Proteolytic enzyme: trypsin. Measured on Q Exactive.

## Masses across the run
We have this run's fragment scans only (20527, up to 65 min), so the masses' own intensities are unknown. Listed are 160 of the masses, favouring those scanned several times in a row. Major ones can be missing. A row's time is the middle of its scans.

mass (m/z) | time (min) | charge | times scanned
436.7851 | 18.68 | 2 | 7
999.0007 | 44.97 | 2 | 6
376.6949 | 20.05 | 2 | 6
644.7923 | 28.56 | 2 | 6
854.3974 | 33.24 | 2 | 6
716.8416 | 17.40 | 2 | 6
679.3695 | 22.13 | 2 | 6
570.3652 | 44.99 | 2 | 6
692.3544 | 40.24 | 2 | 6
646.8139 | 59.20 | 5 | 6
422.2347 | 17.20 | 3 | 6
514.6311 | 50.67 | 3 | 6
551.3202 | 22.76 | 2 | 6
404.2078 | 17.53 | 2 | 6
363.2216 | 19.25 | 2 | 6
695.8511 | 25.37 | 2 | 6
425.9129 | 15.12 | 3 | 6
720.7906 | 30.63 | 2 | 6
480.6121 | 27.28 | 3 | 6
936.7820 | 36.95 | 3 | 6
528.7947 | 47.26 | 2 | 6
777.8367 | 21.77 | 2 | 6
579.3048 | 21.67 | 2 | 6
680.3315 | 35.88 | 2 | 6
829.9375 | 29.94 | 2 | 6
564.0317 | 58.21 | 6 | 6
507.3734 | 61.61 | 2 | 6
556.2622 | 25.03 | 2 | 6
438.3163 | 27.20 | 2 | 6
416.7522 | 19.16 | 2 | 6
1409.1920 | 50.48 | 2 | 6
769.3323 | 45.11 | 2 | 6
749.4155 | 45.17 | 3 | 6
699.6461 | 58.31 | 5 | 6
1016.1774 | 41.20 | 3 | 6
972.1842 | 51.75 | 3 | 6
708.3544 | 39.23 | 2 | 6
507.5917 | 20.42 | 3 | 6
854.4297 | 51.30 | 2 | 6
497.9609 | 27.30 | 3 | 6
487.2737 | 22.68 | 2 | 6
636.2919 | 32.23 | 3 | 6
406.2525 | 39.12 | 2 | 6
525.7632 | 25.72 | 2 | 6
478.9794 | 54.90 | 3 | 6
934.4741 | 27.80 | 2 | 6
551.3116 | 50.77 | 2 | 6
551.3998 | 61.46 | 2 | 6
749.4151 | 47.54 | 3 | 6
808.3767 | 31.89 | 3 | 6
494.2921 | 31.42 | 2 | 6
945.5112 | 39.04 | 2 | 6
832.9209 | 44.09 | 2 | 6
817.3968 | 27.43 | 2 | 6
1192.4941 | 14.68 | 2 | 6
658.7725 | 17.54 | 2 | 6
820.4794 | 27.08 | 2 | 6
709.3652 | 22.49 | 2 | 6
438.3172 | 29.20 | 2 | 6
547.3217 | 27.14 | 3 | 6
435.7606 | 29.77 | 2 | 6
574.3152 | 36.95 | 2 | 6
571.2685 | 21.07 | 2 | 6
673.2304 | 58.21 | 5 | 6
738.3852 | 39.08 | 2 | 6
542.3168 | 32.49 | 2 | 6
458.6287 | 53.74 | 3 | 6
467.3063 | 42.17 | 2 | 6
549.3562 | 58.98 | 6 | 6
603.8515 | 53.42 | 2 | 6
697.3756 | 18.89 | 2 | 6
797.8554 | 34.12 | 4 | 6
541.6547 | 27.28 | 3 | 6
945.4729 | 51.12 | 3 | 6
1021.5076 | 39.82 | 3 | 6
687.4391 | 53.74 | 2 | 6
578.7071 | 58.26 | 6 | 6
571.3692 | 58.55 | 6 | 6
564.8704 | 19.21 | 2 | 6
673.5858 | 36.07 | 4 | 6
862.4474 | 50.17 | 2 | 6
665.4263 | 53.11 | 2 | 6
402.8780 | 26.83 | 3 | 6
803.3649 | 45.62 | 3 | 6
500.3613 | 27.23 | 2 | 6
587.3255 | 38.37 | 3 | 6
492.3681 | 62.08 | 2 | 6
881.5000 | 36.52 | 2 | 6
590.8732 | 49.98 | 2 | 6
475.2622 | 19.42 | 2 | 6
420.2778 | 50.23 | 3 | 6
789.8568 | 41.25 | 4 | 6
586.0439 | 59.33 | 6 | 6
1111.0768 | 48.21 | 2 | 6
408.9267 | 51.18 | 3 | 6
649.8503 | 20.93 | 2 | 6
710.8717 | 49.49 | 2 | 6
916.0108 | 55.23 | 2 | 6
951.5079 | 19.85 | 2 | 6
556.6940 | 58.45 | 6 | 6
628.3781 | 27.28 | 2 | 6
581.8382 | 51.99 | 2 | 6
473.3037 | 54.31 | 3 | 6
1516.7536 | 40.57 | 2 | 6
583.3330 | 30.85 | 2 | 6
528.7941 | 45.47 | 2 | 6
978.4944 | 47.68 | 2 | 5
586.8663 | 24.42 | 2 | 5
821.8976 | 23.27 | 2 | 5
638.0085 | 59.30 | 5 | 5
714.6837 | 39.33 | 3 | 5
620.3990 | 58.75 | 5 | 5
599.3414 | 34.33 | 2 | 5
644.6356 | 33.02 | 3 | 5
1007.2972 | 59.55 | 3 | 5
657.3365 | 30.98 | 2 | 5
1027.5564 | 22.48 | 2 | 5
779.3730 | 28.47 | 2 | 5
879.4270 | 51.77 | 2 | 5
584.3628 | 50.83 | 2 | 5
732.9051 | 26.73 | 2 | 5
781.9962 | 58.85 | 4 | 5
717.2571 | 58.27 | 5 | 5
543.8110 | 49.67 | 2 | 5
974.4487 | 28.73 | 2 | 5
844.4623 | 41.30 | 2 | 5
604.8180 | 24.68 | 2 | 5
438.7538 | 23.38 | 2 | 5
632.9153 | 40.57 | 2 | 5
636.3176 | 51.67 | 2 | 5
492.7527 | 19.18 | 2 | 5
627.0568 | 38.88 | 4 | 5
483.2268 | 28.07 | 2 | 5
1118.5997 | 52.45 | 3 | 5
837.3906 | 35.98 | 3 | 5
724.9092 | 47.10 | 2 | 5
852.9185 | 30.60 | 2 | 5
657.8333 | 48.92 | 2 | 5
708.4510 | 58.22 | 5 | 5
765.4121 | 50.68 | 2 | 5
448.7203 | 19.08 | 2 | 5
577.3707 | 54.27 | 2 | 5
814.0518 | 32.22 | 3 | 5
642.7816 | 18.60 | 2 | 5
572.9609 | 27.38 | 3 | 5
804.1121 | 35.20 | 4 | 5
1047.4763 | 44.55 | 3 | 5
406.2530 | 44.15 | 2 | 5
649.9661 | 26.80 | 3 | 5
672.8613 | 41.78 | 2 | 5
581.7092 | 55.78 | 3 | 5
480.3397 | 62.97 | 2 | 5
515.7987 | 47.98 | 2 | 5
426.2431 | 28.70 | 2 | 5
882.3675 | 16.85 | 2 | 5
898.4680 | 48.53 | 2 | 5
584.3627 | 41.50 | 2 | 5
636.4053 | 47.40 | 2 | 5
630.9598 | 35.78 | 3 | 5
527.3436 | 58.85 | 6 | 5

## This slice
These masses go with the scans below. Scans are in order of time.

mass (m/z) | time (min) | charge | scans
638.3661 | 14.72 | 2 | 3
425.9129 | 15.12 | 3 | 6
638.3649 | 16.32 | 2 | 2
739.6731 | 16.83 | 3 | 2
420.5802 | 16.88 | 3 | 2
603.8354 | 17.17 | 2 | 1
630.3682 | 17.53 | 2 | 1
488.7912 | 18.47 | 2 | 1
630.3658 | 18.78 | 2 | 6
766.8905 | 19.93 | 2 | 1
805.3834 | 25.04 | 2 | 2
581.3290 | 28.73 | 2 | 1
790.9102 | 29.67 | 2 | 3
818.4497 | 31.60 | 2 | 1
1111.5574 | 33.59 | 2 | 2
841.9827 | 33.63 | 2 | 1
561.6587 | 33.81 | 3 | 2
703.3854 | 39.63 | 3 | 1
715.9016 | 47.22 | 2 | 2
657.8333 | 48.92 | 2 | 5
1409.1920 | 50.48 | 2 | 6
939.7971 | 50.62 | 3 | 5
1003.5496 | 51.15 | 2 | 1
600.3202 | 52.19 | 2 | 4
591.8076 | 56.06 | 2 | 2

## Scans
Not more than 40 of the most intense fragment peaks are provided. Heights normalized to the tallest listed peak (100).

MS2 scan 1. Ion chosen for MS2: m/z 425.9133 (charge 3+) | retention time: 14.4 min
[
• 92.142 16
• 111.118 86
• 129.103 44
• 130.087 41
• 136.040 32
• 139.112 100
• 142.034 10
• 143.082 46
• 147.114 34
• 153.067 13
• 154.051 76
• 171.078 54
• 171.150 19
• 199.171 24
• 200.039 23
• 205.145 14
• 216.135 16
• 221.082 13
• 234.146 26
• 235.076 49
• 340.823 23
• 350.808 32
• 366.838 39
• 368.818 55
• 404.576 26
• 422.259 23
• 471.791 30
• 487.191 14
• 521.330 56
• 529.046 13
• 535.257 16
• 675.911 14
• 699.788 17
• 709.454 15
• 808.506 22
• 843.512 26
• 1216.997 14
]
Peak assignments: 129.10 -> y1-H2O+ | 130.09 -> y1-NH3+ | 147.11 -> y1+ | 171.08 -> b2-CH4SO+ | 216.14 -> y2-H2O+ | 234.15 -> y2+ | 235.08 -> b2+ | 404.58 -> prec-CH4SO+++ | 422.26 -> y8++ | 471.79 -> y9++ | 521.33 -> y10++ | 843.51 -> y8+
Shortlist: {"SM[Oxidation]VVVRPSVASK": 0.90}

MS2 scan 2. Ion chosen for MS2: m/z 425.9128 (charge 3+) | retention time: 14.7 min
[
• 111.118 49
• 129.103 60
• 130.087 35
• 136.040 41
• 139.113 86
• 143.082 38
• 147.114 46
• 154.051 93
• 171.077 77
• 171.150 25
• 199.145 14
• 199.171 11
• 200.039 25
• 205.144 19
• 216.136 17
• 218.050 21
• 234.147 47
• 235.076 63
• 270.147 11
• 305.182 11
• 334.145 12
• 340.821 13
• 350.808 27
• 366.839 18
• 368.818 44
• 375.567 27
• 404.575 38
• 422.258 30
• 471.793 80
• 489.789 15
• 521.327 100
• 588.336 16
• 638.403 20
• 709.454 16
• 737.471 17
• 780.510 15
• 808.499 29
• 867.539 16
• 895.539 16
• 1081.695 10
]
The same precursor as scan 1 and at about the same time. The peaks in common include scan 1's b2+, y1+, y2+, y8++, y9++ and y10++.
Peak assignments: 129.10 -> y1-H2O+ | 130.09 -> y1-NH3+ | 147.11 -> y1+ | 171.08 -> b2-CH4SO+ | 216.14 -> y2-H2O+ | 234.15 -> y2+ | 235.08 -> b2+ | 270.15 -> b3-CH4SO+ | 305.18 -> y3+ | 334.15 -> b3+ | 404.58 -> prec-CH4SO+++ | 422.26 -> y8++ | 471.79 -> y9++ | 521.33 -> y10++ | 588.34 -> y6+
Shortlist: {"SM[Oxidation]VVVRPSVASK": 0.99}

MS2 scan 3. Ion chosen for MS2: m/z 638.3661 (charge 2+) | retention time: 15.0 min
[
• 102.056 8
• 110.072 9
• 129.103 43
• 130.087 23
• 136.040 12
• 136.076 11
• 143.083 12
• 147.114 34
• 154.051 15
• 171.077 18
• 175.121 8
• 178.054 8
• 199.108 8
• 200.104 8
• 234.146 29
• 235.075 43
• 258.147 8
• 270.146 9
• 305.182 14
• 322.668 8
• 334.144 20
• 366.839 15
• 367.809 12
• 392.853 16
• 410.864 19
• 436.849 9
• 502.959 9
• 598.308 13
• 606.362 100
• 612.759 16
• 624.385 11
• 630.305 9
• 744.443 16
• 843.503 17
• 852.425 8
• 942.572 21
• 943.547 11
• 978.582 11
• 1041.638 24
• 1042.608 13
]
Same neutral mass as scan 1, at another charge. Shared peaks include that scan's b2+, y1+, y2+ and y8+.
Peak assignments: 129.10 -> y1-H2O+ | 130.09 -> y1-NH3+ | 147.11 -> y1+ | 171.08 -> b2-CH4SO+ | 234.15 -> y2+ | 235.08 -> b2+ | 258.15 -> internal SVA | 270.15 -> b3-CH4SO+ | 305.18 -> y3+ | 334.14 -> b3+ | 606.36 -> prec-CH4SO++ | 624.39 -> b6-CH4SO+ | 744.44 -> y7+ | 843.50 -> y8+ | 942.57 -> y9+ | 1041.64 -> y10+
Shortlist: {"SM[Oxidation]VVVRPSVASK": 0.99}

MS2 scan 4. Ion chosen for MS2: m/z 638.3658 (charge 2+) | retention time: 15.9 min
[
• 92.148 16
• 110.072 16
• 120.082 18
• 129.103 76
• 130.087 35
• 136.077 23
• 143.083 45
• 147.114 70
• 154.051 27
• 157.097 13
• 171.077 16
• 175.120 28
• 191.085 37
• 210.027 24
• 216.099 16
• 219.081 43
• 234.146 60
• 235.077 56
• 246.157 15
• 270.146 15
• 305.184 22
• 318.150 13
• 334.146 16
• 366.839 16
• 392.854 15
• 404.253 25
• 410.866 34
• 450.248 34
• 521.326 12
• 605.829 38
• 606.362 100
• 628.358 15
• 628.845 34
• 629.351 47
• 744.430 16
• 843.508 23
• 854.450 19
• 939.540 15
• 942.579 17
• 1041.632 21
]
The same neutral mass as scan 2, in a different charge state. Shared peaks include that scan's b2+, b3+, y1+, y2+, y3+ and y10++.
Peak assignments: 129.10 -> y1-H2O+ | 130.09 -> y1-NH3+ | 147.11 -> y1+ | 171.08 -> b2-CH4SO+ | 234.15 -> y2+ | 235.08 -> b2+ | 270.15 -> b3-CH4SO+ | 305.18 -> y3+ | 334.15 -> b3+ | 404.25 -> y4+ | 521.33 -> y10++ | 606.36 -> prec-CH4SO++ | 629.35 -> prec-H2O++ | 843.51 -> y8+ | 854.45 -> b8-H2O+ | 942.58 -> y9+
Shortlist: {"SM[Oxidation]VVVRPSVASK": 0.99}

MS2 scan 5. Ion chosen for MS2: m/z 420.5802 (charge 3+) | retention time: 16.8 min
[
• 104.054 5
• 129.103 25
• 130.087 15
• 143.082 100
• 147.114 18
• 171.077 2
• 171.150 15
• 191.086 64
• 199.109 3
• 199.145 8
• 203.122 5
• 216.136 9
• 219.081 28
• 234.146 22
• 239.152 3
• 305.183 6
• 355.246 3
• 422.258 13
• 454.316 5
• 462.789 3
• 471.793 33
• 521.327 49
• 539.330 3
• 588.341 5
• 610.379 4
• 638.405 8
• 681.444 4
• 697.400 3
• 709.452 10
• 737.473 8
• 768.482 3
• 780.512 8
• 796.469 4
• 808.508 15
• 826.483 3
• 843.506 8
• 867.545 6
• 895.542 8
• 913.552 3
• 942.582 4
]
Against scan 2, the neutral mass is about 16.00 Da lighter. The peaks in common include scan 2's y1+, y2+, y3+, y6+, y8++, y9++ and y10++. Shifted by that mass: scan 2's b2+ to 219.08.
Peak assignments: 104.05 -> immonium M | 129.10 -> y1-H2O+ | 130.09 -> y1-NH3+ | 147.11 -> y1+ | 171.15 -> internal VV-CO | 191.09 -> a2+ | 199.15 -> internal VV | 216.14 -> y2-H2O+ | 219.08 -> b2+ | 234.15 -> y2+ | 305.18 -> y3+ | 355.25 -> internal VVR | 422.26 -> y8++ | 454.32 -> internal VVVR | 462.79 -> y9-H2O++ | 471.79 -> y9++ | 521.33 -> y10++ | 588.34 -> y6+ | 826.48 -> y8-NH3+ | 843.51 -> y8+ | 942.58 -> y9+
Shortlist: {"SMVVVRPSVASK": 0.99}

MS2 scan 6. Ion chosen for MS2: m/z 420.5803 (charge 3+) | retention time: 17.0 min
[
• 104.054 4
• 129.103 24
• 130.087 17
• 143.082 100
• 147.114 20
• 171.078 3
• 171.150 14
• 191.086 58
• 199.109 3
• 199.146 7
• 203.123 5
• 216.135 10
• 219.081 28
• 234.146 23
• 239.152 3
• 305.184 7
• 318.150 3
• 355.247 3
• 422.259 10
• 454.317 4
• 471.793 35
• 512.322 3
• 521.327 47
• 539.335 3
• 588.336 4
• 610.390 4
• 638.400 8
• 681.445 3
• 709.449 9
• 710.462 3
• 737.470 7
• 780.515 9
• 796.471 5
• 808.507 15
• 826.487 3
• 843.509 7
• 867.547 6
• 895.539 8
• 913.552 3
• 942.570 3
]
The same precursor as scan 5 and at about the same time. Shared peaks include scan 5's y2+, y3+, y6+, y8+, y8++, y9+, y9++ and y10++.
Peak assignments: 104.05 -> immonium M | 129.10 -> y1-H2O+ | 130.09 -> y1-NH3+ | 147.11 -> y1+ | 171.15 -> internal VV-CO | 191.09 -> a2+ | 199.15 -> internal VV | 216.14 -> y2-H2O+ | 219.08 -> b2+ | 234.15 -> y2+ | 305.18 -> y3+ | 318.15 -> b3+ | 355.25 -> internal VVR | 422.26 -> y8++ | 454.32 -> internal VVVR | 471.79 -> y9++ | 512.32 -> y10-H2O++ | 521.33 -> y10++ | 588.34 -> y6+ | 826.49 -> y8-NH3+ | 843.51 -> y8+ | 942.57 -> y9+
Shortlist: {"SMVVVRPSVASK": 0.99}

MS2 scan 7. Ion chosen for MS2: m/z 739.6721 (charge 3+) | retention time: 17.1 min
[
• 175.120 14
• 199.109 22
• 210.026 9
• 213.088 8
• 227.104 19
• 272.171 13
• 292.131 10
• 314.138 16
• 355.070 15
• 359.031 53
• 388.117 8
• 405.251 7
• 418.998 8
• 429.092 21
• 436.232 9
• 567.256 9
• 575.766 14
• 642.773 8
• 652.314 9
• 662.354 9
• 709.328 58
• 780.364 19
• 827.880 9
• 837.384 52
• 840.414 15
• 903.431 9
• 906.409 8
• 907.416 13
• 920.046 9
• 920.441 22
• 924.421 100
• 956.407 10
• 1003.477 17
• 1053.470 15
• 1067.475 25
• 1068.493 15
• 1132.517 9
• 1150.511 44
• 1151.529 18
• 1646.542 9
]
Peak assignments: 175.12 -> y1+ | 199.11 -> internal PE-CO | 227.10 -> internal PE | 292.13 -> internal YQ | 314.14 -> internal PES | 405.25 -> b3+ | 436.23 -> y3+ | 567.26 -> y11-NH3++ | 575.77 -> y11++ | 652.31 -> y5+ | 662.35 -> b5+ | 709.33 -> y6+ | 780.36 -> y7+ | 837.38 -> y8+ | 906.41 -> y9-H2O+ | 920.44 -> b7+ | 924.42 -> y9+ | 956.41 -> b17-NH3++ | 1003.48 -> b8-CH4SO+ | 1053.47 -> y10+ | 1067.48 -> b8+ | 1132.52 -> y11-H2O+ | 1150.51 -> y11+
Shortlist: {"KIYQEEEM[Oxidation]PESGAGSEFNR": 0.99}

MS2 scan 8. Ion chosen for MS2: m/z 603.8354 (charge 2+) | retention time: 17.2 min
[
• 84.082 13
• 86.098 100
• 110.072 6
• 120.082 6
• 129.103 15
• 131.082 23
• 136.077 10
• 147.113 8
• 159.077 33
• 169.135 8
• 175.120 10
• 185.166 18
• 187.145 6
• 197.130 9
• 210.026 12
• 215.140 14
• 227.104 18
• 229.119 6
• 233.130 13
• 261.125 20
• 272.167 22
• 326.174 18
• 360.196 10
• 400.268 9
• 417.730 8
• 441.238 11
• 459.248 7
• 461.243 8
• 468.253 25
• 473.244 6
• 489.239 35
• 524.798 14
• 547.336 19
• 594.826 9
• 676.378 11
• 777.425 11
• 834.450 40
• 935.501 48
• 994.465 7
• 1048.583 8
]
Peak assignments: 84.08 -> immonium K-NH3 | 86.10 -> immonium L/I | 120.08 -> immonium F | 131.08 -> a2+ | 159.08 -> b2+ | 175.12 -> y1+ | 187.15 -> internal LT-CO | 197.13 -> internal LT-H2O | 215.14 -> internal LT | 272.17 -> y2+ | 400.27 -> y3+ | 417.73 -> y7++ | 459.25 -> b9-H2O++ | 468.25 -> b9++ | 524.80 -> y9++ | 547.34 -> y4+ | 594.83 -> prec-H2O++ | 676.38 -> y5+ | 777.43 -> y6+ | 834.45 -> y7+ | 935.50 -> b9+ | 1048.58 -> y9+
Shortlist: {"SALTGTEFKPR": 0.99}

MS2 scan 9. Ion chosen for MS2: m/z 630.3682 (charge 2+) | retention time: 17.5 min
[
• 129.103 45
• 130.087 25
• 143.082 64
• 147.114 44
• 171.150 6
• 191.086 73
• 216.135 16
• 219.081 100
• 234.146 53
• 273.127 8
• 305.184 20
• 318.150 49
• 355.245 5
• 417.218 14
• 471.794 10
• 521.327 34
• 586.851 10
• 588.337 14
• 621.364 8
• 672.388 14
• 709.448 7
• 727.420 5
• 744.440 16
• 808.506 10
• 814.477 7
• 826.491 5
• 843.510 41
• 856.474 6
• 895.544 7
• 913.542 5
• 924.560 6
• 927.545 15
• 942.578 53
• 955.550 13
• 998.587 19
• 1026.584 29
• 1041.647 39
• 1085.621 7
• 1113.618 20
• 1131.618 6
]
Same neutral mass as scan 6, in a different charge state. Recurring here: that scan's y1+, y2+, y3+, y6+, y8+, y9+, y9++ and y10++.
Peak assignments: 129.10 -> y1-H2O+ | 130.09 -> y1-NH3+ | 147.11 -> y1+ | 191.09 -> a2+ | 216.14 -> y2-H2O+ | 219.08 -> b2+ | 234.15 -> y2+ | 305.18 -> y3+ | 318.15 -> b3+ | 355.25 -> internal VVR | 417.22 -> b4+ | 471.79 -> y9++ | 521.33 -> y10++ | 586.85 -> y11++ | 588.34 -> y6+ | 621.36 -> prec-H2O++ | 672.39 -> b6+ | 727.42 -> y7-NH3+ | 744.44 -> y7+ | 826.49 -> y8-NH3+ | 843.51 -> y8+ | 856.47 -> b8+ | 924.56 -> y9-H2O+ | 927.55 -> a9+ | 942.58 -> y9+ | 955.55 -> b9+ | 998.59 -> a10+ | 1026.58 -> b10+ | 1041.65 -> y10+ | 1085.62 -> a11+ | 1113.62 -> b11+
Shortlist: {"SMVVVRPSVASK": 0.99}

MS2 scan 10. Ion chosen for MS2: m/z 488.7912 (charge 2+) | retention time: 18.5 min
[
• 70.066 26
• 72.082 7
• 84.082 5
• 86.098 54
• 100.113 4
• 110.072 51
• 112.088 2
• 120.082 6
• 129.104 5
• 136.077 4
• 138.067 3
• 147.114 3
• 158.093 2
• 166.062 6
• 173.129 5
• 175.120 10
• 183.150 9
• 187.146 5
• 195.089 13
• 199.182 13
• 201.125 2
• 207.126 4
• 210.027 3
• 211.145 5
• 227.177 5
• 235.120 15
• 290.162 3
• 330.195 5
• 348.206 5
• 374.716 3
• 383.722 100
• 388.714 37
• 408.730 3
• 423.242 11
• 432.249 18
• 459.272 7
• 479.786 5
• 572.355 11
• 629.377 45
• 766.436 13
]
Peak assignments: 70.07 -> immonium P | 86.10 -> immonium L/I | 110.07 -> immonium H | 112.09 -> immonium R-NH3 | 158.09 -> y1-NH3+ | 175.12 -> y1+ | 183.15 -> a2+ | 195.09 -> internal HG | 207.13 -> internal PH-CO | 211.15 -> b2+ | 235.12 -> internal PH | 330.20 -> b3-H2O+ | 348.21 -> b3+ | 383.72 -> y7++ | 432.25 -> y8++ | 459.27 -> y4+ | 479.79 -> prec-H2O++ | 572.36 -> y5+ | 629.38 -> y6+ | 766.44 -> y7+
Shortlist: {"LPHGLGNLR": 0.99}

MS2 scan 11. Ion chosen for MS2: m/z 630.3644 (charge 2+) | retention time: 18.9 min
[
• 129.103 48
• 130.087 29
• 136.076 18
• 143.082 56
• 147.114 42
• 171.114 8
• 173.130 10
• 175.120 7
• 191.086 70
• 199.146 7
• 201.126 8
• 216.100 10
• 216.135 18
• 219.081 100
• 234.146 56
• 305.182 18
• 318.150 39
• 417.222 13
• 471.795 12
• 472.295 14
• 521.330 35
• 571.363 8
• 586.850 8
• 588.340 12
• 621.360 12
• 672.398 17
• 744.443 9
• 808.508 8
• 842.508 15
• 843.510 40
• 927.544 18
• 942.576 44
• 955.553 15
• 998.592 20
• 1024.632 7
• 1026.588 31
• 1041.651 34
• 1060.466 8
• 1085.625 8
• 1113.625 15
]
The same neutral mass as scan 5, at another charge, but 2 min later. Recurring here: that scan's y1+, y2+, y3+, y6+, y8+, y9+, y9++ and y10++.
Peak assignments: 129.10 -> y1-H2O+ | 130.09 -> y1-NH3+ | 147.11 -> y1+ | 171.11 -> internal VA | 191.09 -> a2+ | 199.15 -> internal VV | 216.14 -> y2-H2O+ | 219.08 -> b2+ | 234.15 -> y2+ | 305.18 -> y3+ | 318.15 -> b3+ | 417.22 -> b4+ | 471.80 -> y9++ | 472.30 -> y9++ isotope | 521.33 -> y10++ | 586.85 -> y11++ | 588.34 -> y6+ | 621.36 -> prec-H2O++ | 672.40 -> b6+ | 744.44 -> y7+ | 843.51 -> y8+ | 942.58 -> y9+ | 955.55 -> b9+ | 998.59 -> a10+ | 1024.63 -> y10-NH3+ | 1026.59 -> b10+ | 1041.65 -> y10+ | 1085.63 -> a11+ | 1113.63 -> b11+
Shortlist: {"SMVVVRPSVASK": 0.99}

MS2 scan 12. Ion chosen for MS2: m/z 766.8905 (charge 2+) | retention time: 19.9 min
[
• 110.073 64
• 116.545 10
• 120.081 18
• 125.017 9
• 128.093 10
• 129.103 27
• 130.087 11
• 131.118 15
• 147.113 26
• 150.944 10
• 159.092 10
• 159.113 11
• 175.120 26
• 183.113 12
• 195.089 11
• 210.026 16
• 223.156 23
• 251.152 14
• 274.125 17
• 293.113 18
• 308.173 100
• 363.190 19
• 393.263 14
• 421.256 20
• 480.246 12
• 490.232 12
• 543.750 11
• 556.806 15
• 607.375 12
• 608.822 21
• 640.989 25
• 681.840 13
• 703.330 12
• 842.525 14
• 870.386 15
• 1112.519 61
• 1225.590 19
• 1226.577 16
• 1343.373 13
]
Peak assignments: 110.07 -> immonium H | 129.10 -> y1-H2O+ | 130.09 -> y1-NH3+ | 147.11 -> y1+ | 195.09 -> internal GH | 223.16 -> internal HI-CO | 251.15 -> internal HI | 293.11 -> internal EY | 308.17 -> b3+ | 363.19 -> y3+ | 393.26 -> a4+ | 421.26 -> b4+ | 681.84 -> y11++ | 870.39 -> y7+ | 1112.52 -> y9+ | 1225.59 -> y10+
Shortlist: {"LGHILEYNTETDK": 0.99}

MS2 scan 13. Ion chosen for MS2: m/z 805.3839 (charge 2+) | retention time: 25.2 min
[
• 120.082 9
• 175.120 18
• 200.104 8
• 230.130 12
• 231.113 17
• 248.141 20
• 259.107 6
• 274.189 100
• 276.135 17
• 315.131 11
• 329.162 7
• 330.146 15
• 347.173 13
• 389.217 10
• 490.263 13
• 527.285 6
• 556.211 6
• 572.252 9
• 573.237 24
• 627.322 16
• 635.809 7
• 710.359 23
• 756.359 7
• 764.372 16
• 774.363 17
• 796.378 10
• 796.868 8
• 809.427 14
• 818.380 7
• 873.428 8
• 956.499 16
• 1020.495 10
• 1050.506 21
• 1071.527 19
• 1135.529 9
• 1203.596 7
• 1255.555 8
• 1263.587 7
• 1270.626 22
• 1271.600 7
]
Peak assignments: 120.08 -> immonium F | 175.12 -> y1+ | 200.10 -> internal AQ | 248.14 -> a2+ | 259.11 -> b2-NH3+ | 274.19 -> y2+ | 276.14 -> b2+ | 315.13 -> internal AQD | 329.16 -> b3-H2O+ | 330.15 -> b3-NH3+ | 347.17 -> b3+ | 389.22 -> y3+ | 490.26 -> y4+ | 572.25 -> b5-H2O+ | 573.24 -> b5-NH3+ | 627.32 -> y5+ | 710.36 -> y6-CH4SO+ | 774.36 -> y6+ | 796.38 -> prec-H2O++ | 796.87 -> prec-NH3++ | 809.43 -> y7-CH4SO+ | 818.38 -> b7-H2O+ | 873.43 -> y7+ | 956.50 -> y8-CH4SO+ | 1020.50 -> y8+ | 1071.53 -> y9-CH4SO+ | 1135.53 -> y9+ | 1263.59 -> y10+ | 1270.63 -> y11-CH4SO+
Shortlist: {"QFAQDFVM[Oxidation]HTDVR": 0.99}

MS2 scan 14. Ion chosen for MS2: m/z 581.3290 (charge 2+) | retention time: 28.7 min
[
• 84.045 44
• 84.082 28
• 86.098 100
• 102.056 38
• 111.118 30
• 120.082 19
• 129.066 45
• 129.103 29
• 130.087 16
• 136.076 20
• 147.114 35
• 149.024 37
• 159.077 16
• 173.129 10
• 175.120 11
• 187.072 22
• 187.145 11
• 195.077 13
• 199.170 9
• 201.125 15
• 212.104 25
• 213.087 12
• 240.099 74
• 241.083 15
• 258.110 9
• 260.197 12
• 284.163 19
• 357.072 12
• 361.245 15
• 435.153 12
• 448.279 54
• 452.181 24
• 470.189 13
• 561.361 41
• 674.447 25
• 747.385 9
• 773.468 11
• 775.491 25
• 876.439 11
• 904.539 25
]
Peak assignments: 84.05 -> immonium E-H2O | 84.08 -> immonium K-NH3 | 86.10 -> immonium L/I | 102.06 -> a1+ | 129.10 -> y1-H2O+ | 130.09 -> y1-NH3+ | 147.11 -> y1+ | 173.13 -> internal LS-CO | 201.13 -> internal LS | 240.10 -> b2-H2O+ | 241.08 -> b2-NH3+ | 258.11 -> b2+ | 260.20 -> y2+ | 361.25 -> y3+ | 448.28 -> y4+ | 470.19 -> b4-H2O+ | 561.36 -> y5+ | 674.45 -> y6+ | 775.49 -> y7+ | 904.54 -> y8+
Shortlist: {"EQETLLSTIK": 0.99}

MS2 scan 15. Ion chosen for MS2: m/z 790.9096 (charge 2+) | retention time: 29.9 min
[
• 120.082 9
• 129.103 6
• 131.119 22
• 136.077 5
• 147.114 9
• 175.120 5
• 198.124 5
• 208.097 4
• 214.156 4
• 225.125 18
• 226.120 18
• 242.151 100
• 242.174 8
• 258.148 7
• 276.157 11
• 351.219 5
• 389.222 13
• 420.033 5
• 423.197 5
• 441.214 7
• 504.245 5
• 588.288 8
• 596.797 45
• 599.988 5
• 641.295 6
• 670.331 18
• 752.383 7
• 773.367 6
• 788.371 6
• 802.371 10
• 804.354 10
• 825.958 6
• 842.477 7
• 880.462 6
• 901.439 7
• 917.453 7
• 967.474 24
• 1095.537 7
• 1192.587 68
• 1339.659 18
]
Peak assignments: 120.08 -> immonium F | 129.10 -> y1-H2O+ | 136.08 -> immonium Y | 147.11 -> y1+ | 198.12 -> internal PQ-CO | 214.16 -> a2+ | 225.13 -> b2-NH3+ | 226.12 -> internal PQ | 242.15 -> b2+ | 258.15 -> y2-H2O+ | 276.16 -> y2+ | 389.22 -> b3+ | 441.21 -> internal PQSQ | 588.29 -> y10-NH3++ | 596.80 -> y10++ | 641.30 -> internal PQSQAE | 670.33 -> y11++ | 752.38 -> y6+ | 967.47 -> y8+ | 1095.54 -> y9+ | 1192.59 -> y10+ | 1339.66 -> y11+
Shortlist: {"LQFPQSQAEYIEK": 0.99}

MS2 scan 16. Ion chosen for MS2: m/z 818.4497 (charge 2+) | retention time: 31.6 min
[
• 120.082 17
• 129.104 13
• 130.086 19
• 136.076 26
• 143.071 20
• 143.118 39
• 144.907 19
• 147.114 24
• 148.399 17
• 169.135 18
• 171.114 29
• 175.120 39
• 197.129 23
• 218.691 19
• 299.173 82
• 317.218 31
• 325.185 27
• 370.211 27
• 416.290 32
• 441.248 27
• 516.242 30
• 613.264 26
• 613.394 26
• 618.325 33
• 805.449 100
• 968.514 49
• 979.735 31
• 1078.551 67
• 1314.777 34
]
Peak assignments: 129.10 -> y1-H2O+ | 130.09 -> y1-NH3+ | 136.08 -> immonium Y | 143.12 -> a2+ | 147.11 -> y1+ | 171.11 -> b2+ | 299.17 -> b3+ | 317.22 -> y3+ | 370.21 -> b4+ | 416.29 -> y4+ | 441.25 -> b5+ | 805.45 -> y7+ | 968.51 -> y8+
Shortlist: {"AVQAAVQYPYEVGIK": 0.99}

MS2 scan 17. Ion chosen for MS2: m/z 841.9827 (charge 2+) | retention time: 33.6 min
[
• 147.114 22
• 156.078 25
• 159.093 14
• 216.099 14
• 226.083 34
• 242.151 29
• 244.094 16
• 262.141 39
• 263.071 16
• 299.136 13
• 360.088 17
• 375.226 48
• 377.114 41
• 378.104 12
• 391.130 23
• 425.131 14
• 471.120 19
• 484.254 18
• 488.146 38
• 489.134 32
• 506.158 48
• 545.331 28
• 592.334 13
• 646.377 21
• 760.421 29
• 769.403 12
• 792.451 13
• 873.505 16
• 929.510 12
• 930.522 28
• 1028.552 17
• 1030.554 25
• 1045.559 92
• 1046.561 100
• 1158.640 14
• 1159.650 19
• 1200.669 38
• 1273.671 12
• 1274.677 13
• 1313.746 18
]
Peak assignments: 147.11 -> y1+ | 242.15 -> b3+ | 592.33 -> y6+ | 760.42 -> b16-NH3++ | 792.45 -> y8+ | 873.51 -> b9-H2O+ | 929.51 -> y9+ | 1030.55 -> y10+ | 1200.67 -> y12+ | 1313.75 -> y13+
Shortlist: {"GAIQLGITHTVGSLSTK": 0.99}

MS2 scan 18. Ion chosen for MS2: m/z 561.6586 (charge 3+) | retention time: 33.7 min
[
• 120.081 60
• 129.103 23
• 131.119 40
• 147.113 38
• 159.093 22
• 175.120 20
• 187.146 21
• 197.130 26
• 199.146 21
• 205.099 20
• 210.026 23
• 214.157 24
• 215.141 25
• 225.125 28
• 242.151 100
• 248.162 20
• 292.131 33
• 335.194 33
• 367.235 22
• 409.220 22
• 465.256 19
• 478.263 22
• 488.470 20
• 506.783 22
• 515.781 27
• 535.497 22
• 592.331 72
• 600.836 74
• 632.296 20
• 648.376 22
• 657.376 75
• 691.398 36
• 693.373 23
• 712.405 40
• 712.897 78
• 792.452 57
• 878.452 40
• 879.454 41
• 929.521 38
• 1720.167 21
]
The same neutral mass as scan 17, at another charge and at about the same time. The peaks in common include scan 17's b3+, y1+, y6+, y8+ and y9+.
Peak assignments: 129.10 -> y1-H2O+ | 147.11 -> y1+ | 159.09 -> y3-H2O++ | 187.15 -> internal IT-CO | 197.13 -> internal IT-H2O | 214.16 -> a3+ | 215.14 -> internal IT | 242.15 -> b3+ | 248.16 -> y2+ | 335.19 -> y3+ | 409.22 -> internal GITH | 465.26 -> y9++ | 506.78 -> y10-H2O++ | 515.78 -> y10++ | 592.33 -> y6+ | 600.84 -> y12++ | 648.38 -> y13-H2O++ | 657.38 -> y13++ | 691.40 -> y7+ | 712.41 -> y14-H2O++ | 712.90 -> y14-NH3++ | 792.45 -> y8+ | 929.52 -> y9+
Shortlist: {"GAIQLGITHTVGSLSTK": 0.99}

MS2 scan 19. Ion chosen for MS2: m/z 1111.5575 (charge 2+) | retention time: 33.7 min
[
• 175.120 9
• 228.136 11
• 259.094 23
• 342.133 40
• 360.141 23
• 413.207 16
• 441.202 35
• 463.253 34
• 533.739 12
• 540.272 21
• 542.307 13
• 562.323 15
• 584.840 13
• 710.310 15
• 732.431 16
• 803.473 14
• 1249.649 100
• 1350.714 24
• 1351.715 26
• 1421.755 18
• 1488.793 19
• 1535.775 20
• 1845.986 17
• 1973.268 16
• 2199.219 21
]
Peak assignments: 259.09 -> b2+ | 342.13 -> b3-H2O+ | 360.14 -> b3+ | 441.20 -> b4-H2O+ | 463.25 -> y4+ | 540.27 -> b5-H2O+ | 562.32 -> y5+ | 732.43 -> y7+ | 803.47 -> y8+ | 1249.65 -> y12+ | 1350.71 -> y13+ | 1351.72 -> y13+ isotope | 1535.78 -> y15+
Shortlist: {"EETVVENATPDYAAGLVSTQK": 0.99}

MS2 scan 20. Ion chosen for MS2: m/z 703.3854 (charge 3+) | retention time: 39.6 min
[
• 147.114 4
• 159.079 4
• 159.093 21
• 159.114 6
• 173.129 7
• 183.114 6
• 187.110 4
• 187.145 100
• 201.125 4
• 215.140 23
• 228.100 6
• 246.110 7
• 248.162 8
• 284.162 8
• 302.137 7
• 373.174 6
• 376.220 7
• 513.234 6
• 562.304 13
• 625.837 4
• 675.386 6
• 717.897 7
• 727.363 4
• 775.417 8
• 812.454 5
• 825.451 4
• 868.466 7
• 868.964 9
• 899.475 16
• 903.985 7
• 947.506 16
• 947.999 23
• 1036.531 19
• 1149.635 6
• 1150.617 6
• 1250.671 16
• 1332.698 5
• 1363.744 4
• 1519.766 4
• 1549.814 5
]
Peak assignments: 147.11 -> y1+ | 159.08 -> internal SA | 159.09 -> immonium W | 159.11 -> internal SV-CO | 173.13 -> internal LS-CO | 183.11 -> internal LS-H2O | 187.11 -> internal SV | 187.15 -> a2+ | 201.13 -> internal LS | 215.14 -> b2+ | 228.10 -> internal SAS-H2O | 246.11 -> internal SAS | 248.16 -> y2+ | 284.16 -> b3-H2O+ | 302.14 -> internal SVD | 373.17 -> internal ASVD | 376.22 -> y3+ | 562.30 -> y4+ | 625.84 -> y10++ | 675.39 -> y5+ | 717.90 -> y12++ | 727.36 -> b8-H2O+ | 775.42 -> y13++ | 812.45 -> y6+ | 868.47 -> y15++ | 868.96 -> y15++ isotope | 899.48 -> y7+ | 903.99 -> y16++ | 947.51 -> y17++ | 948.00 -> y17++ isotope | 1036.53 -> y8+ | 1149.64 -> y9+ | 1250.67 -> y10+ | 1363.74 -> y11+ | 1549.81 -> y13+
Shortlist: {"TLSASVDAITIHSHLWQTK": 0.99}

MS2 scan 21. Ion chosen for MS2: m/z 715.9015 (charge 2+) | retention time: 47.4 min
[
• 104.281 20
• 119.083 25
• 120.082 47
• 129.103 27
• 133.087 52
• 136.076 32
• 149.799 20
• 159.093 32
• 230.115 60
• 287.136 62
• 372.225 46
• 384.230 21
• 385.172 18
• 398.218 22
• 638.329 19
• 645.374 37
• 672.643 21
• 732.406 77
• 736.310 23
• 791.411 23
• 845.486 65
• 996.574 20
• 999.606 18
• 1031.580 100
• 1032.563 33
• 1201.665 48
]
Peak assignments: 136.08 -> immonium Y | 159.09 -> immonium W | 230.12 -> b2+ | 287.14 -> b3+ | 645.37 -> y5+ | 732.41 -> y6+ | 845.49 -> y7+ | 1031.58 -> y8+ | 1201.67 -> y10+
Shortlist: {"TQGIWLSPLYPR": 0.99}

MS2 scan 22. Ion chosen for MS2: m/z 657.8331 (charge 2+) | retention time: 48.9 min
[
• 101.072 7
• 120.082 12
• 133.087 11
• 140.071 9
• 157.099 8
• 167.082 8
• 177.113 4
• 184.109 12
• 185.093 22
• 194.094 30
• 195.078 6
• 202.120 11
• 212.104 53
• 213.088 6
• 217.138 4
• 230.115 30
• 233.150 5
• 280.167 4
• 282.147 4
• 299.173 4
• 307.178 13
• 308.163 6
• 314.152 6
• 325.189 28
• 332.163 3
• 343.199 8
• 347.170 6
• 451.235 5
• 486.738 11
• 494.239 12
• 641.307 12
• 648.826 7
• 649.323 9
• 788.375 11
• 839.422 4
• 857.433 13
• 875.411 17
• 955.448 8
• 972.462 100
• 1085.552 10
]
Peak assignments: 101.07 -> a1+ | 120.08 -> immonium F | 157.10 -> internal PS-CO | 167.08 -> internal PS-H2O | 185.09 -> internal PS | 202.12 -> a2+ | 212.10 -> b2-H2O+ | 213.09 -> b2-NH3+ | 230.12 -> b2+ | 314.15 -> internal PSF-H2O | 325.19 -> b3-H2O+ | 332.16 -> internal PSF | 343.20 -> b3+ | 347.17 -> y3+ | 486.74 -> y8++ | 494.24 -> y4+ | 641.31 -> y5+ | 648.83 -> prec-H2O++ | 649.32 -> prec-NH3++ | 788.38 -> y6+ | 875.41 -> y7+ | 955.45 -> y8-NH3+ | 972.46 -> y8+ | 1085.55 -> y9+
Shortlist: {"QTIPSFFFGRD": 0.99}

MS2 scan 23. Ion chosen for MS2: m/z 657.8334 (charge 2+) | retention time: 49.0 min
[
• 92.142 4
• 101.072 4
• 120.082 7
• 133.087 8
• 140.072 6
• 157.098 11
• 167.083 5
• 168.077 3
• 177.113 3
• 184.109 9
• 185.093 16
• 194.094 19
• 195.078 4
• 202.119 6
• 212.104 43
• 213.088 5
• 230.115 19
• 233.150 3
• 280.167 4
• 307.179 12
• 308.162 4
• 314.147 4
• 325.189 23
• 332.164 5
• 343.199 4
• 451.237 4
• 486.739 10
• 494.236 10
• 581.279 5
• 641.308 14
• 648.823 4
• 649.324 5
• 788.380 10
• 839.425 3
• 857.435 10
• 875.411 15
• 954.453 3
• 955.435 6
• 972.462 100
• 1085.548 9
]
The same precursor as scan 22 and at about the same time. The peaks in common include that scan's b3+, y4+, y5+, y6+, y7+, y8+, y8++ and y9+.
Peak assignments: 101.07 -> a1+ | 120.08 -> immonium F | 157.10 -> internal PS-CO | 167.08 -> internal PS-H2O | 185.09 -> internal PS | 202.12 -> a2+ | 212.10 -> b2-H2O+ | 213.09 -> b2-NH3+ | 230.12 -> b2+ | 325.19 -> b3-H2O+ | 332.16 -> internal PSF | 343.20 -> b3+ | 486.74 -> y8++ | 494.24 -> y4+ | 641.31 -> y5+ | 648.82 -> prec-H2O++ | 649.32 -> prec-NH3++ | 788.38 -> y6+ | 875.41 -> y7+ | 954.45 -> y8-H2O+ | 955.44 -> y8-NH3+ | 972.46 -> y8+ | 1085.55 -> y9+
Shortlist: {"QTIPSFFFGRD": 0.99}

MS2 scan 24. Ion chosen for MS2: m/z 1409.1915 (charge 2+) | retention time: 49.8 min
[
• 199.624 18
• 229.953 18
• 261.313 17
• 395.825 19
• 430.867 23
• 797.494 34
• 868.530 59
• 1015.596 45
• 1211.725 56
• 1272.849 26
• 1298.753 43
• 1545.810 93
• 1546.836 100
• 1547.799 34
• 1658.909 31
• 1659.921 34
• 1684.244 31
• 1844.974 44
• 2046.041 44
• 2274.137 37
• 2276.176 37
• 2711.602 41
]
Peak assignments: 797.49 -> y7+ | 868.53 -> y8+ | 1015.60 -> y9+ | 1211.73 -> y11+ | 1298.75 -> y12+ | 1545.81 -> y14+ | 1658.91 -> y15+ | 1659.92 -> y15+ isotope | 2274.14 -> y23+
Shortlist: {"SGGNEVGGDGGSGQISC[Carbamidomethyl]SPVFAVERPIAL": 0.90}

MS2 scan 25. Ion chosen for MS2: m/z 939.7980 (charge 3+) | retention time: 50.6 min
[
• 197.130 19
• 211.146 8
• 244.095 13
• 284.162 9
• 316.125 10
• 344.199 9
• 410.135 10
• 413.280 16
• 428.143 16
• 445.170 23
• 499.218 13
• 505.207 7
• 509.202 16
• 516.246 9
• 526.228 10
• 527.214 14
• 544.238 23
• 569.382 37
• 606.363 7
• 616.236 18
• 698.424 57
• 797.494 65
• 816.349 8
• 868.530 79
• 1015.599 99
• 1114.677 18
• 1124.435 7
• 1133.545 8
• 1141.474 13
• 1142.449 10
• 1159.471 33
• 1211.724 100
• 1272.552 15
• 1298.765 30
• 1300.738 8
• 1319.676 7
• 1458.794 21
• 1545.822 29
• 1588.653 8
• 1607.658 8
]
The same neutral mass as scan 24, in a different charge state. The peaks in common include that scan's y7+, y8+, y9+, y11+, y12+ and y14+.
Peak assignments: 197.13 -> internal PV | 211.15 -> internal PI | 244.10 -> internal NE | 284.16 -> internal SPV | 316.13 -> b4+ | 344.20 -> internal PVF | 413.28 -> y4+ | 428.14 -> b5-NH3+ | 445.17 -> b5+ | 516.25 -> a6+ | 526.23 -> b6-H2O+ | 527.21 -> b6-NH3+ | 544.24 -> b6+ | 569.38 -> y5+ | 606.36 -> y11++ | 698.42 -> y6+ | 797.49 -> y7+ | 868.53 -> y8+ | 1015.60 -> y9+ | 1114.68 -> y10+ | 1142.45 -> b14-NH3+ | 1159.47 -> b14+ | 1211.72 -> y11+ | 1272.55 -> b15+ | 1298.77 -> y12+ | 1458.79 -> y13+ | 1545.82 -> y14+ | 1588.65 -> b18-H2O+
Shortlist: {"SGGNEVGGDGGSGQISC[Carbamidomethyl]SPVFAVERPIAL": 0.99}

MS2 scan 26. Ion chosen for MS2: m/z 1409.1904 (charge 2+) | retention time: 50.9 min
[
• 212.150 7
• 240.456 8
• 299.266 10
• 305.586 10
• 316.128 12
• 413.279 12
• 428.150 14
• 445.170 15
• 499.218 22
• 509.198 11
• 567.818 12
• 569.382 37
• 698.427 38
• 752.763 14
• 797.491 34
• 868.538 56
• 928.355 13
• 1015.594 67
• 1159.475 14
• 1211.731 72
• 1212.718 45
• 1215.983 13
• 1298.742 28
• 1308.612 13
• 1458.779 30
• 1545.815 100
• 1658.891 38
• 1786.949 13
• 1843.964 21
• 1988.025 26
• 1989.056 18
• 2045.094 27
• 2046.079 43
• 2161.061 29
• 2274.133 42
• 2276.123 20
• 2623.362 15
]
The same precursor as scan 24. The peaks in common include that scan's y7+, y8+, y9+, y11+, y12+, y14+, y15+ and y23+.
Peak assignments: 316.13 -> b4+ | 413.28 -> y4+ | 428.15 -> b5-NH3+ | 445.17 -> b5+ | 569.38 -> y5+ | 698.43 -> y6+ | 797.49 -> y7+ | 868.54 -> y8+ | 1015.59 -> y9+ | 1159.48 -> b14+ | 1211.73 -> y11+ | 1298.74 -> y12+ | 1458.78 -> y13+ | 1545.82 -> y14+ | 1658.89 -> y15+ | 1786.95 -> y16+ | 1843.96 -> y17+ | 1988.03 -> y19+ | 2274.13 -> y23+
Shortlist: {"SGGNEVGGDGGSGQISC[Carbamidomethyl]SPVFAVERPIAL": 0.99}

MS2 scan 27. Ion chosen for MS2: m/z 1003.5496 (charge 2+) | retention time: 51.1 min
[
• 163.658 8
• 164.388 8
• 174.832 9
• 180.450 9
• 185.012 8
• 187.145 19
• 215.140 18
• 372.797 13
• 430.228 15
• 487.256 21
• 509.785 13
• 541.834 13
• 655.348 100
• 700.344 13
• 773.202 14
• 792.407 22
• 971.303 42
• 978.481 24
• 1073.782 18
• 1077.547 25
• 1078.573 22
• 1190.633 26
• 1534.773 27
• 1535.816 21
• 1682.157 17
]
Peak assignments: 187.15 -> a2+ | 215.14 -> b2+ | 430.23 -> y4+ | 487.26 -> y5+ | 655.35 -> y7+ | 792.41 -> y8+ | 978.48 -> y9+ | 1077.55 -> y10+ | 1190.63 -> y11+ | 1534.77 -> y14+
Shortlist: {"TLASVC[Carbamidomethyl]ALLVWHPAGPGEK": 0.90}

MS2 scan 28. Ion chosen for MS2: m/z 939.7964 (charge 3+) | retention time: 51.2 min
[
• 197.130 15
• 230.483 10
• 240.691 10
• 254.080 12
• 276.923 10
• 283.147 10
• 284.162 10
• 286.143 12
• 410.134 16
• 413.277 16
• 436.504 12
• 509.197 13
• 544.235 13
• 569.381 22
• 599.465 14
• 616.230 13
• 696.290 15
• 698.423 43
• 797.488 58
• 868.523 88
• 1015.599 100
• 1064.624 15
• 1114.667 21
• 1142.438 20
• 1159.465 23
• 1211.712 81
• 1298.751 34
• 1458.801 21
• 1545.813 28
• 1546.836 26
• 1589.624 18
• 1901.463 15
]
Same neutral mass as scan 24, in a different charge state. The peaks in common include scan 24's y7+, y8+, y9+, y11+, y12+ and y14+.
Peak assignments: 197.13 -> internal PV | 284.16 -> internal SPV | 286.14 -> internal EVG | 413.28 -> y4+ | 544.24 -> b6+ | 569.38 -> y5+ | 698.42 -> y6+ | 797.49 -> y7+ | 868.52 -> y8+ | 1015.60 -> y9+ | 1114.67 -> y10+ | 1142.44 -> b14-NH3+ | 1159.47 -> b14+ | 1211.71 -> y11+ | 1298.75 -> y12+ | 1458.80 -> y13+ | 1545.81 -> y14+ | 1589.62 -> b18-NH3+
Shortlist: {"SGGNEVGGDGGSGQISC[Carbamidomethyl]SPVFAVERPIAL": 0.90}

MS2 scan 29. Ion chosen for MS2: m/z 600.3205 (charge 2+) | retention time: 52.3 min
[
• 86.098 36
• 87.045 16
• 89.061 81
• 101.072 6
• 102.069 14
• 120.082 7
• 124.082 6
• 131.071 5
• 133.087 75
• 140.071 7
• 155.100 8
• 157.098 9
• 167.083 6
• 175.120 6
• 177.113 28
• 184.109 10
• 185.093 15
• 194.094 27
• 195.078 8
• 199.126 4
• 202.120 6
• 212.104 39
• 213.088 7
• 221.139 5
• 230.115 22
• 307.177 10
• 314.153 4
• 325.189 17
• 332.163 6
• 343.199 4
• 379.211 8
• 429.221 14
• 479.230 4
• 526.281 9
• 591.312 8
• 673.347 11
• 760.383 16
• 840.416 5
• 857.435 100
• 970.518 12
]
Relative to scan 22, this peptide measures about 115.03 Da lighter. Recurring here: that scan's b2+ and b3+. Moved by the same mass: scan 22's y4+ to 379.21 (y3+ here), y5+ to 526.28 (y4+ here), y6+ to 673.35 (y5+ here), y7+ to 760.38 (y6+ here), y8+ to 857.44 (y7+ here).
Peak assignments: 86.10 -> immonium L/I | 101.07 -> a1+ | 120.08 -> immonium F | 157.10 -> internal PS-CO | 167.08 -> internal PS-H2O | 175.12 -> y1+ | 185.09 -> internal PS | 202.12 -> a2+ | 212.10 -> b2-H2O+ | 213.09 -> b2-NH3+ | 230.12 -> b2+ | 314.15 -> internal PSF-H2O | 325.19 -> b3-H2O+ | 332.16 -> internal PSF | 343.20 -> b3+ | 379.21 -> y3+ | 429.22 -> y7++ | 479.23 -> internal PSFF | 526.28 -> y4+ | 591.31 -> prec-H2O++ | 673.35 -> y5+ | 760.38 -> y6+ | 840.42 -> y7-NH3+ | 857.44 -> y7+ | 970.52 -> y8+
Shortlist: {"QTIPSFFFGR": 0.99}

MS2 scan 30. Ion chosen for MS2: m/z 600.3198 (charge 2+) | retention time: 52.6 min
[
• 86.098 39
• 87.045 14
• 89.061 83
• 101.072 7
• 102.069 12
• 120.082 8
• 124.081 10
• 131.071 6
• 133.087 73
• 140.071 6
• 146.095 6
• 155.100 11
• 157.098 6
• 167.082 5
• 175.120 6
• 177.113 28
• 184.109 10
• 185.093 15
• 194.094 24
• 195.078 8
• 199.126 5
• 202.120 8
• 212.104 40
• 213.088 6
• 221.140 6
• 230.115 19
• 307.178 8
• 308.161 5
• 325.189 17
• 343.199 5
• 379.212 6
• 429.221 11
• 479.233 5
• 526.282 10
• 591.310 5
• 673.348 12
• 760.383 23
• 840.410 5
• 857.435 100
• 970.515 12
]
Same precursor as scan 29 and at about the same time. Recurring here: scan 29's y1+, y3+, y4+, y5+, y6+, y7+, y7++ and y8+.
Peak assignments: 86.10 -> immonium L/I | 101.07 -> a1+ | 120.08 -> immonium F | 157.10 -> internal PS-CO | 167.08 -> internal PS-H2O | 175.12 -> y1+ | 185.09 -> internal PS | 202.12 -> a2+ | 212.10 -> b2-H2O+ | 213.09 -> b2-NH3+ | 230.12 -> b2+ | 325.19 -> b3-H2O+ | 343.20 -> b3+ | 379.21 -> y3+ | 429.22 -> y7++ | 479.23 -> internal PSFF | 526.28 -> y4+ | 591.31 -> prec-H2O++ | 673.35 -> y5+ | 760.38 -> y6+ | 840.41 -> y7-NH3+ | 857.44 -> y7+ | 970.52 -> y8+
Shortlist: {"QTIPSFFFGR": 0.99}

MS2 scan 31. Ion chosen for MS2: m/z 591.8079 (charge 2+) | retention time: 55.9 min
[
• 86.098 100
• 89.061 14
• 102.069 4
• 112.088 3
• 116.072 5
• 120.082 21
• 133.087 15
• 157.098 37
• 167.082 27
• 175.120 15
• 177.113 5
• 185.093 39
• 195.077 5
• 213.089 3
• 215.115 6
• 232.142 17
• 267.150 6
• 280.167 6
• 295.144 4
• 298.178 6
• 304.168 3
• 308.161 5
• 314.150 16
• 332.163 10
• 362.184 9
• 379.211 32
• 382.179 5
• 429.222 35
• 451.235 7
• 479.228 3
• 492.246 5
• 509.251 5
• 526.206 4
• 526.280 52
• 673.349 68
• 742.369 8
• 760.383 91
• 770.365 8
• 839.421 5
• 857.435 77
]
Compared with scan 30, the neutral mass is about 17.02 Da lighter. Shared peaks include that scan's y1+, y3+, y4+, y5+, y6+, y7+ and y7++. Moved by the same mass: scan 30's b2+ to 213.09.
Peak assignments: 86.10 -> immonium L/I | 112.09 -> immonium R-NH3 | 120.08 -> immonium F | 175.12 -> y1+ | 185.09 -> a2+ | 195.08 -> b2-H2O+ | 213.09 -> b2+ | 215.12 -> y2-NH3+ | 232.14 -> y2+ | 267.15 -> internal FF-CO | 295.14 -> internal FF | 298.18 -> a3+ | 308.16 -> b3-H2O+ | 314.15 -> internal PSF-H2O | 332.16 -> internal PSF | 362.18 -> y3-NH3+ | 379.21 -> y3+ | 382.18 -> internal SFF | 429.22 -> y7++ | 479.23 -> internal PSFF | 492.25 -> b5-H2O+ | 509.25 -> y4-NH3+ | 526.28 -> y4+ | 673.35 -> y5+ | 742.37 -> y6-H2O+ | 760.38 -> y6+ | 839.42 -> y7-H2O+ | 857.44 -> y7+
Shortlist: {"[Gln->pyro-Glu]-QTIPSFFFGR": 0.99}

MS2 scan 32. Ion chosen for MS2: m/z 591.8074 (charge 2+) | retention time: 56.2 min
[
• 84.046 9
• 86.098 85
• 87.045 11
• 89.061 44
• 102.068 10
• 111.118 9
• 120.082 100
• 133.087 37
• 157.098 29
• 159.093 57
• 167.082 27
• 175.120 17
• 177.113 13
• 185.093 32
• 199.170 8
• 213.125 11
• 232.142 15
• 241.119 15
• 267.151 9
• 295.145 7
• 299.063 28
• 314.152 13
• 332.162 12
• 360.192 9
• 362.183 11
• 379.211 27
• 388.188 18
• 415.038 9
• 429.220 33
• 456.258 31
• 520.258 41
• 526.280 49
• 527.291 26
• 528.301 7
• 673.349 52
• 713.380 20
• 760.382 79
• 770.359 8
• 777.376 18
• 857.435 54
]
The same precursor as scan 31 and at about the same time. The peaks in common include scan 31's y1+, y2+, y3+, y4+, y5+, y6+, y7+ and y7++.
Peak assignments: 84.05 -> a1+ | 86.10 -> immonium L/I | 120.08 -> immonium F | 175.12 -> y1+ | 185.09 -> a2+ | 232.14 -> y2+ | 267.15 -> internal FF-CO | 295.15 -> internal FF | 314.15 -> internal PSF-H2O | 332.16 -> internal PSF | 362.18 -> y3-NH3+ | 379.21 -> y3+ | 429.22 -> y7++ | 526.28 -> y4+ | 673.35 -> y5+ | 760.38 -> y6+ | 857.44 -> y7+
Shortlist: {"[Gln->pyro-Glu]-QTIPSFFFGR": 0.99}

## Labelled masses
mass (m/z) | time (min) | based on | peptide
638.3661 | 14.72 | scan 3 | SM[Oxidation]VVVRPSVASK
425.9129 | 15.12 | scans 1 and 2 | SM[Oxidation]VVVRPSVASK
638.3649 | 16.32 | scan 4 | SM[Oxidation]VVVRPSVASK
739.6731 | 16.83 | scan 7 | KIYQEEEM[Oxidation]PESGAGSEFNR
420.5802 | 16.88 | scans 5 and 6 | SMVVVRPSVASK
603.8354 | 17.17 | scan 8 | SALTGTEFKPR
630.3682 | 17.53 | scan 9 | SMVVVRPSVASK
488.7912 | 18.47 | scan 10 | LPHGLGNLR
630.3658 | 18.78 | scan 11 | SMVVVRPSVASK
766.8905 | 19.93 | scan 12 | LGHILEYNTETDK
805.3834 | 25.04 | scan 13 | QFAQDFVM[Oxidation]HTDVR
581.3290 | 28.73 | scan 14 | EQETLLSTIK
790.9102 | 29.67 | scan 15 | LQFPQSQAEYIEK
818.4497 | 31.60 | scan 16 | AVQAAVQYPYEVGIK
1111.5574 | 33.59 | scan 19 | EETVVENATPDYAAGLVSTQK
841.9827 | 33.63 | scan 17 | GAIQLGITHTVGSLSTK
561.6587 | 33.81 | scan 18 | GAIQLGITHTVGSLSTK
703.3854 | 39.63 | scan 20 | TLSASVDAITIHSHLWQTK
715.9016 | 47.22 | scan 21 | TQGIWLSPLYPR
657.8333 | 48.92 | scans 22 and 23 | QTIPSFFFGRD
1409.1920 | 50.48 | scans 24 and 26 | SGGNEVGGDGGSGQISC[Carbamidomethyl]SPVFAVERPIAL
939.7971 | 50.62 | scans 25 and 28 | SGGNEVGGDGGSGQISC[Carbamidomethyl]SPVFAVERPIAL
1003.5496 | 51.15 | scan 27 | TLASVC[Carbamidomethyl]ALLVWHPAGPGEK
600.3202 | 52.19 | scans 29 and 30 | QTIPSFFFGR
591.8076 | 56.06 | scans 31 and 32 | [Gln->pyro-Glu]-QTIPSFFFGR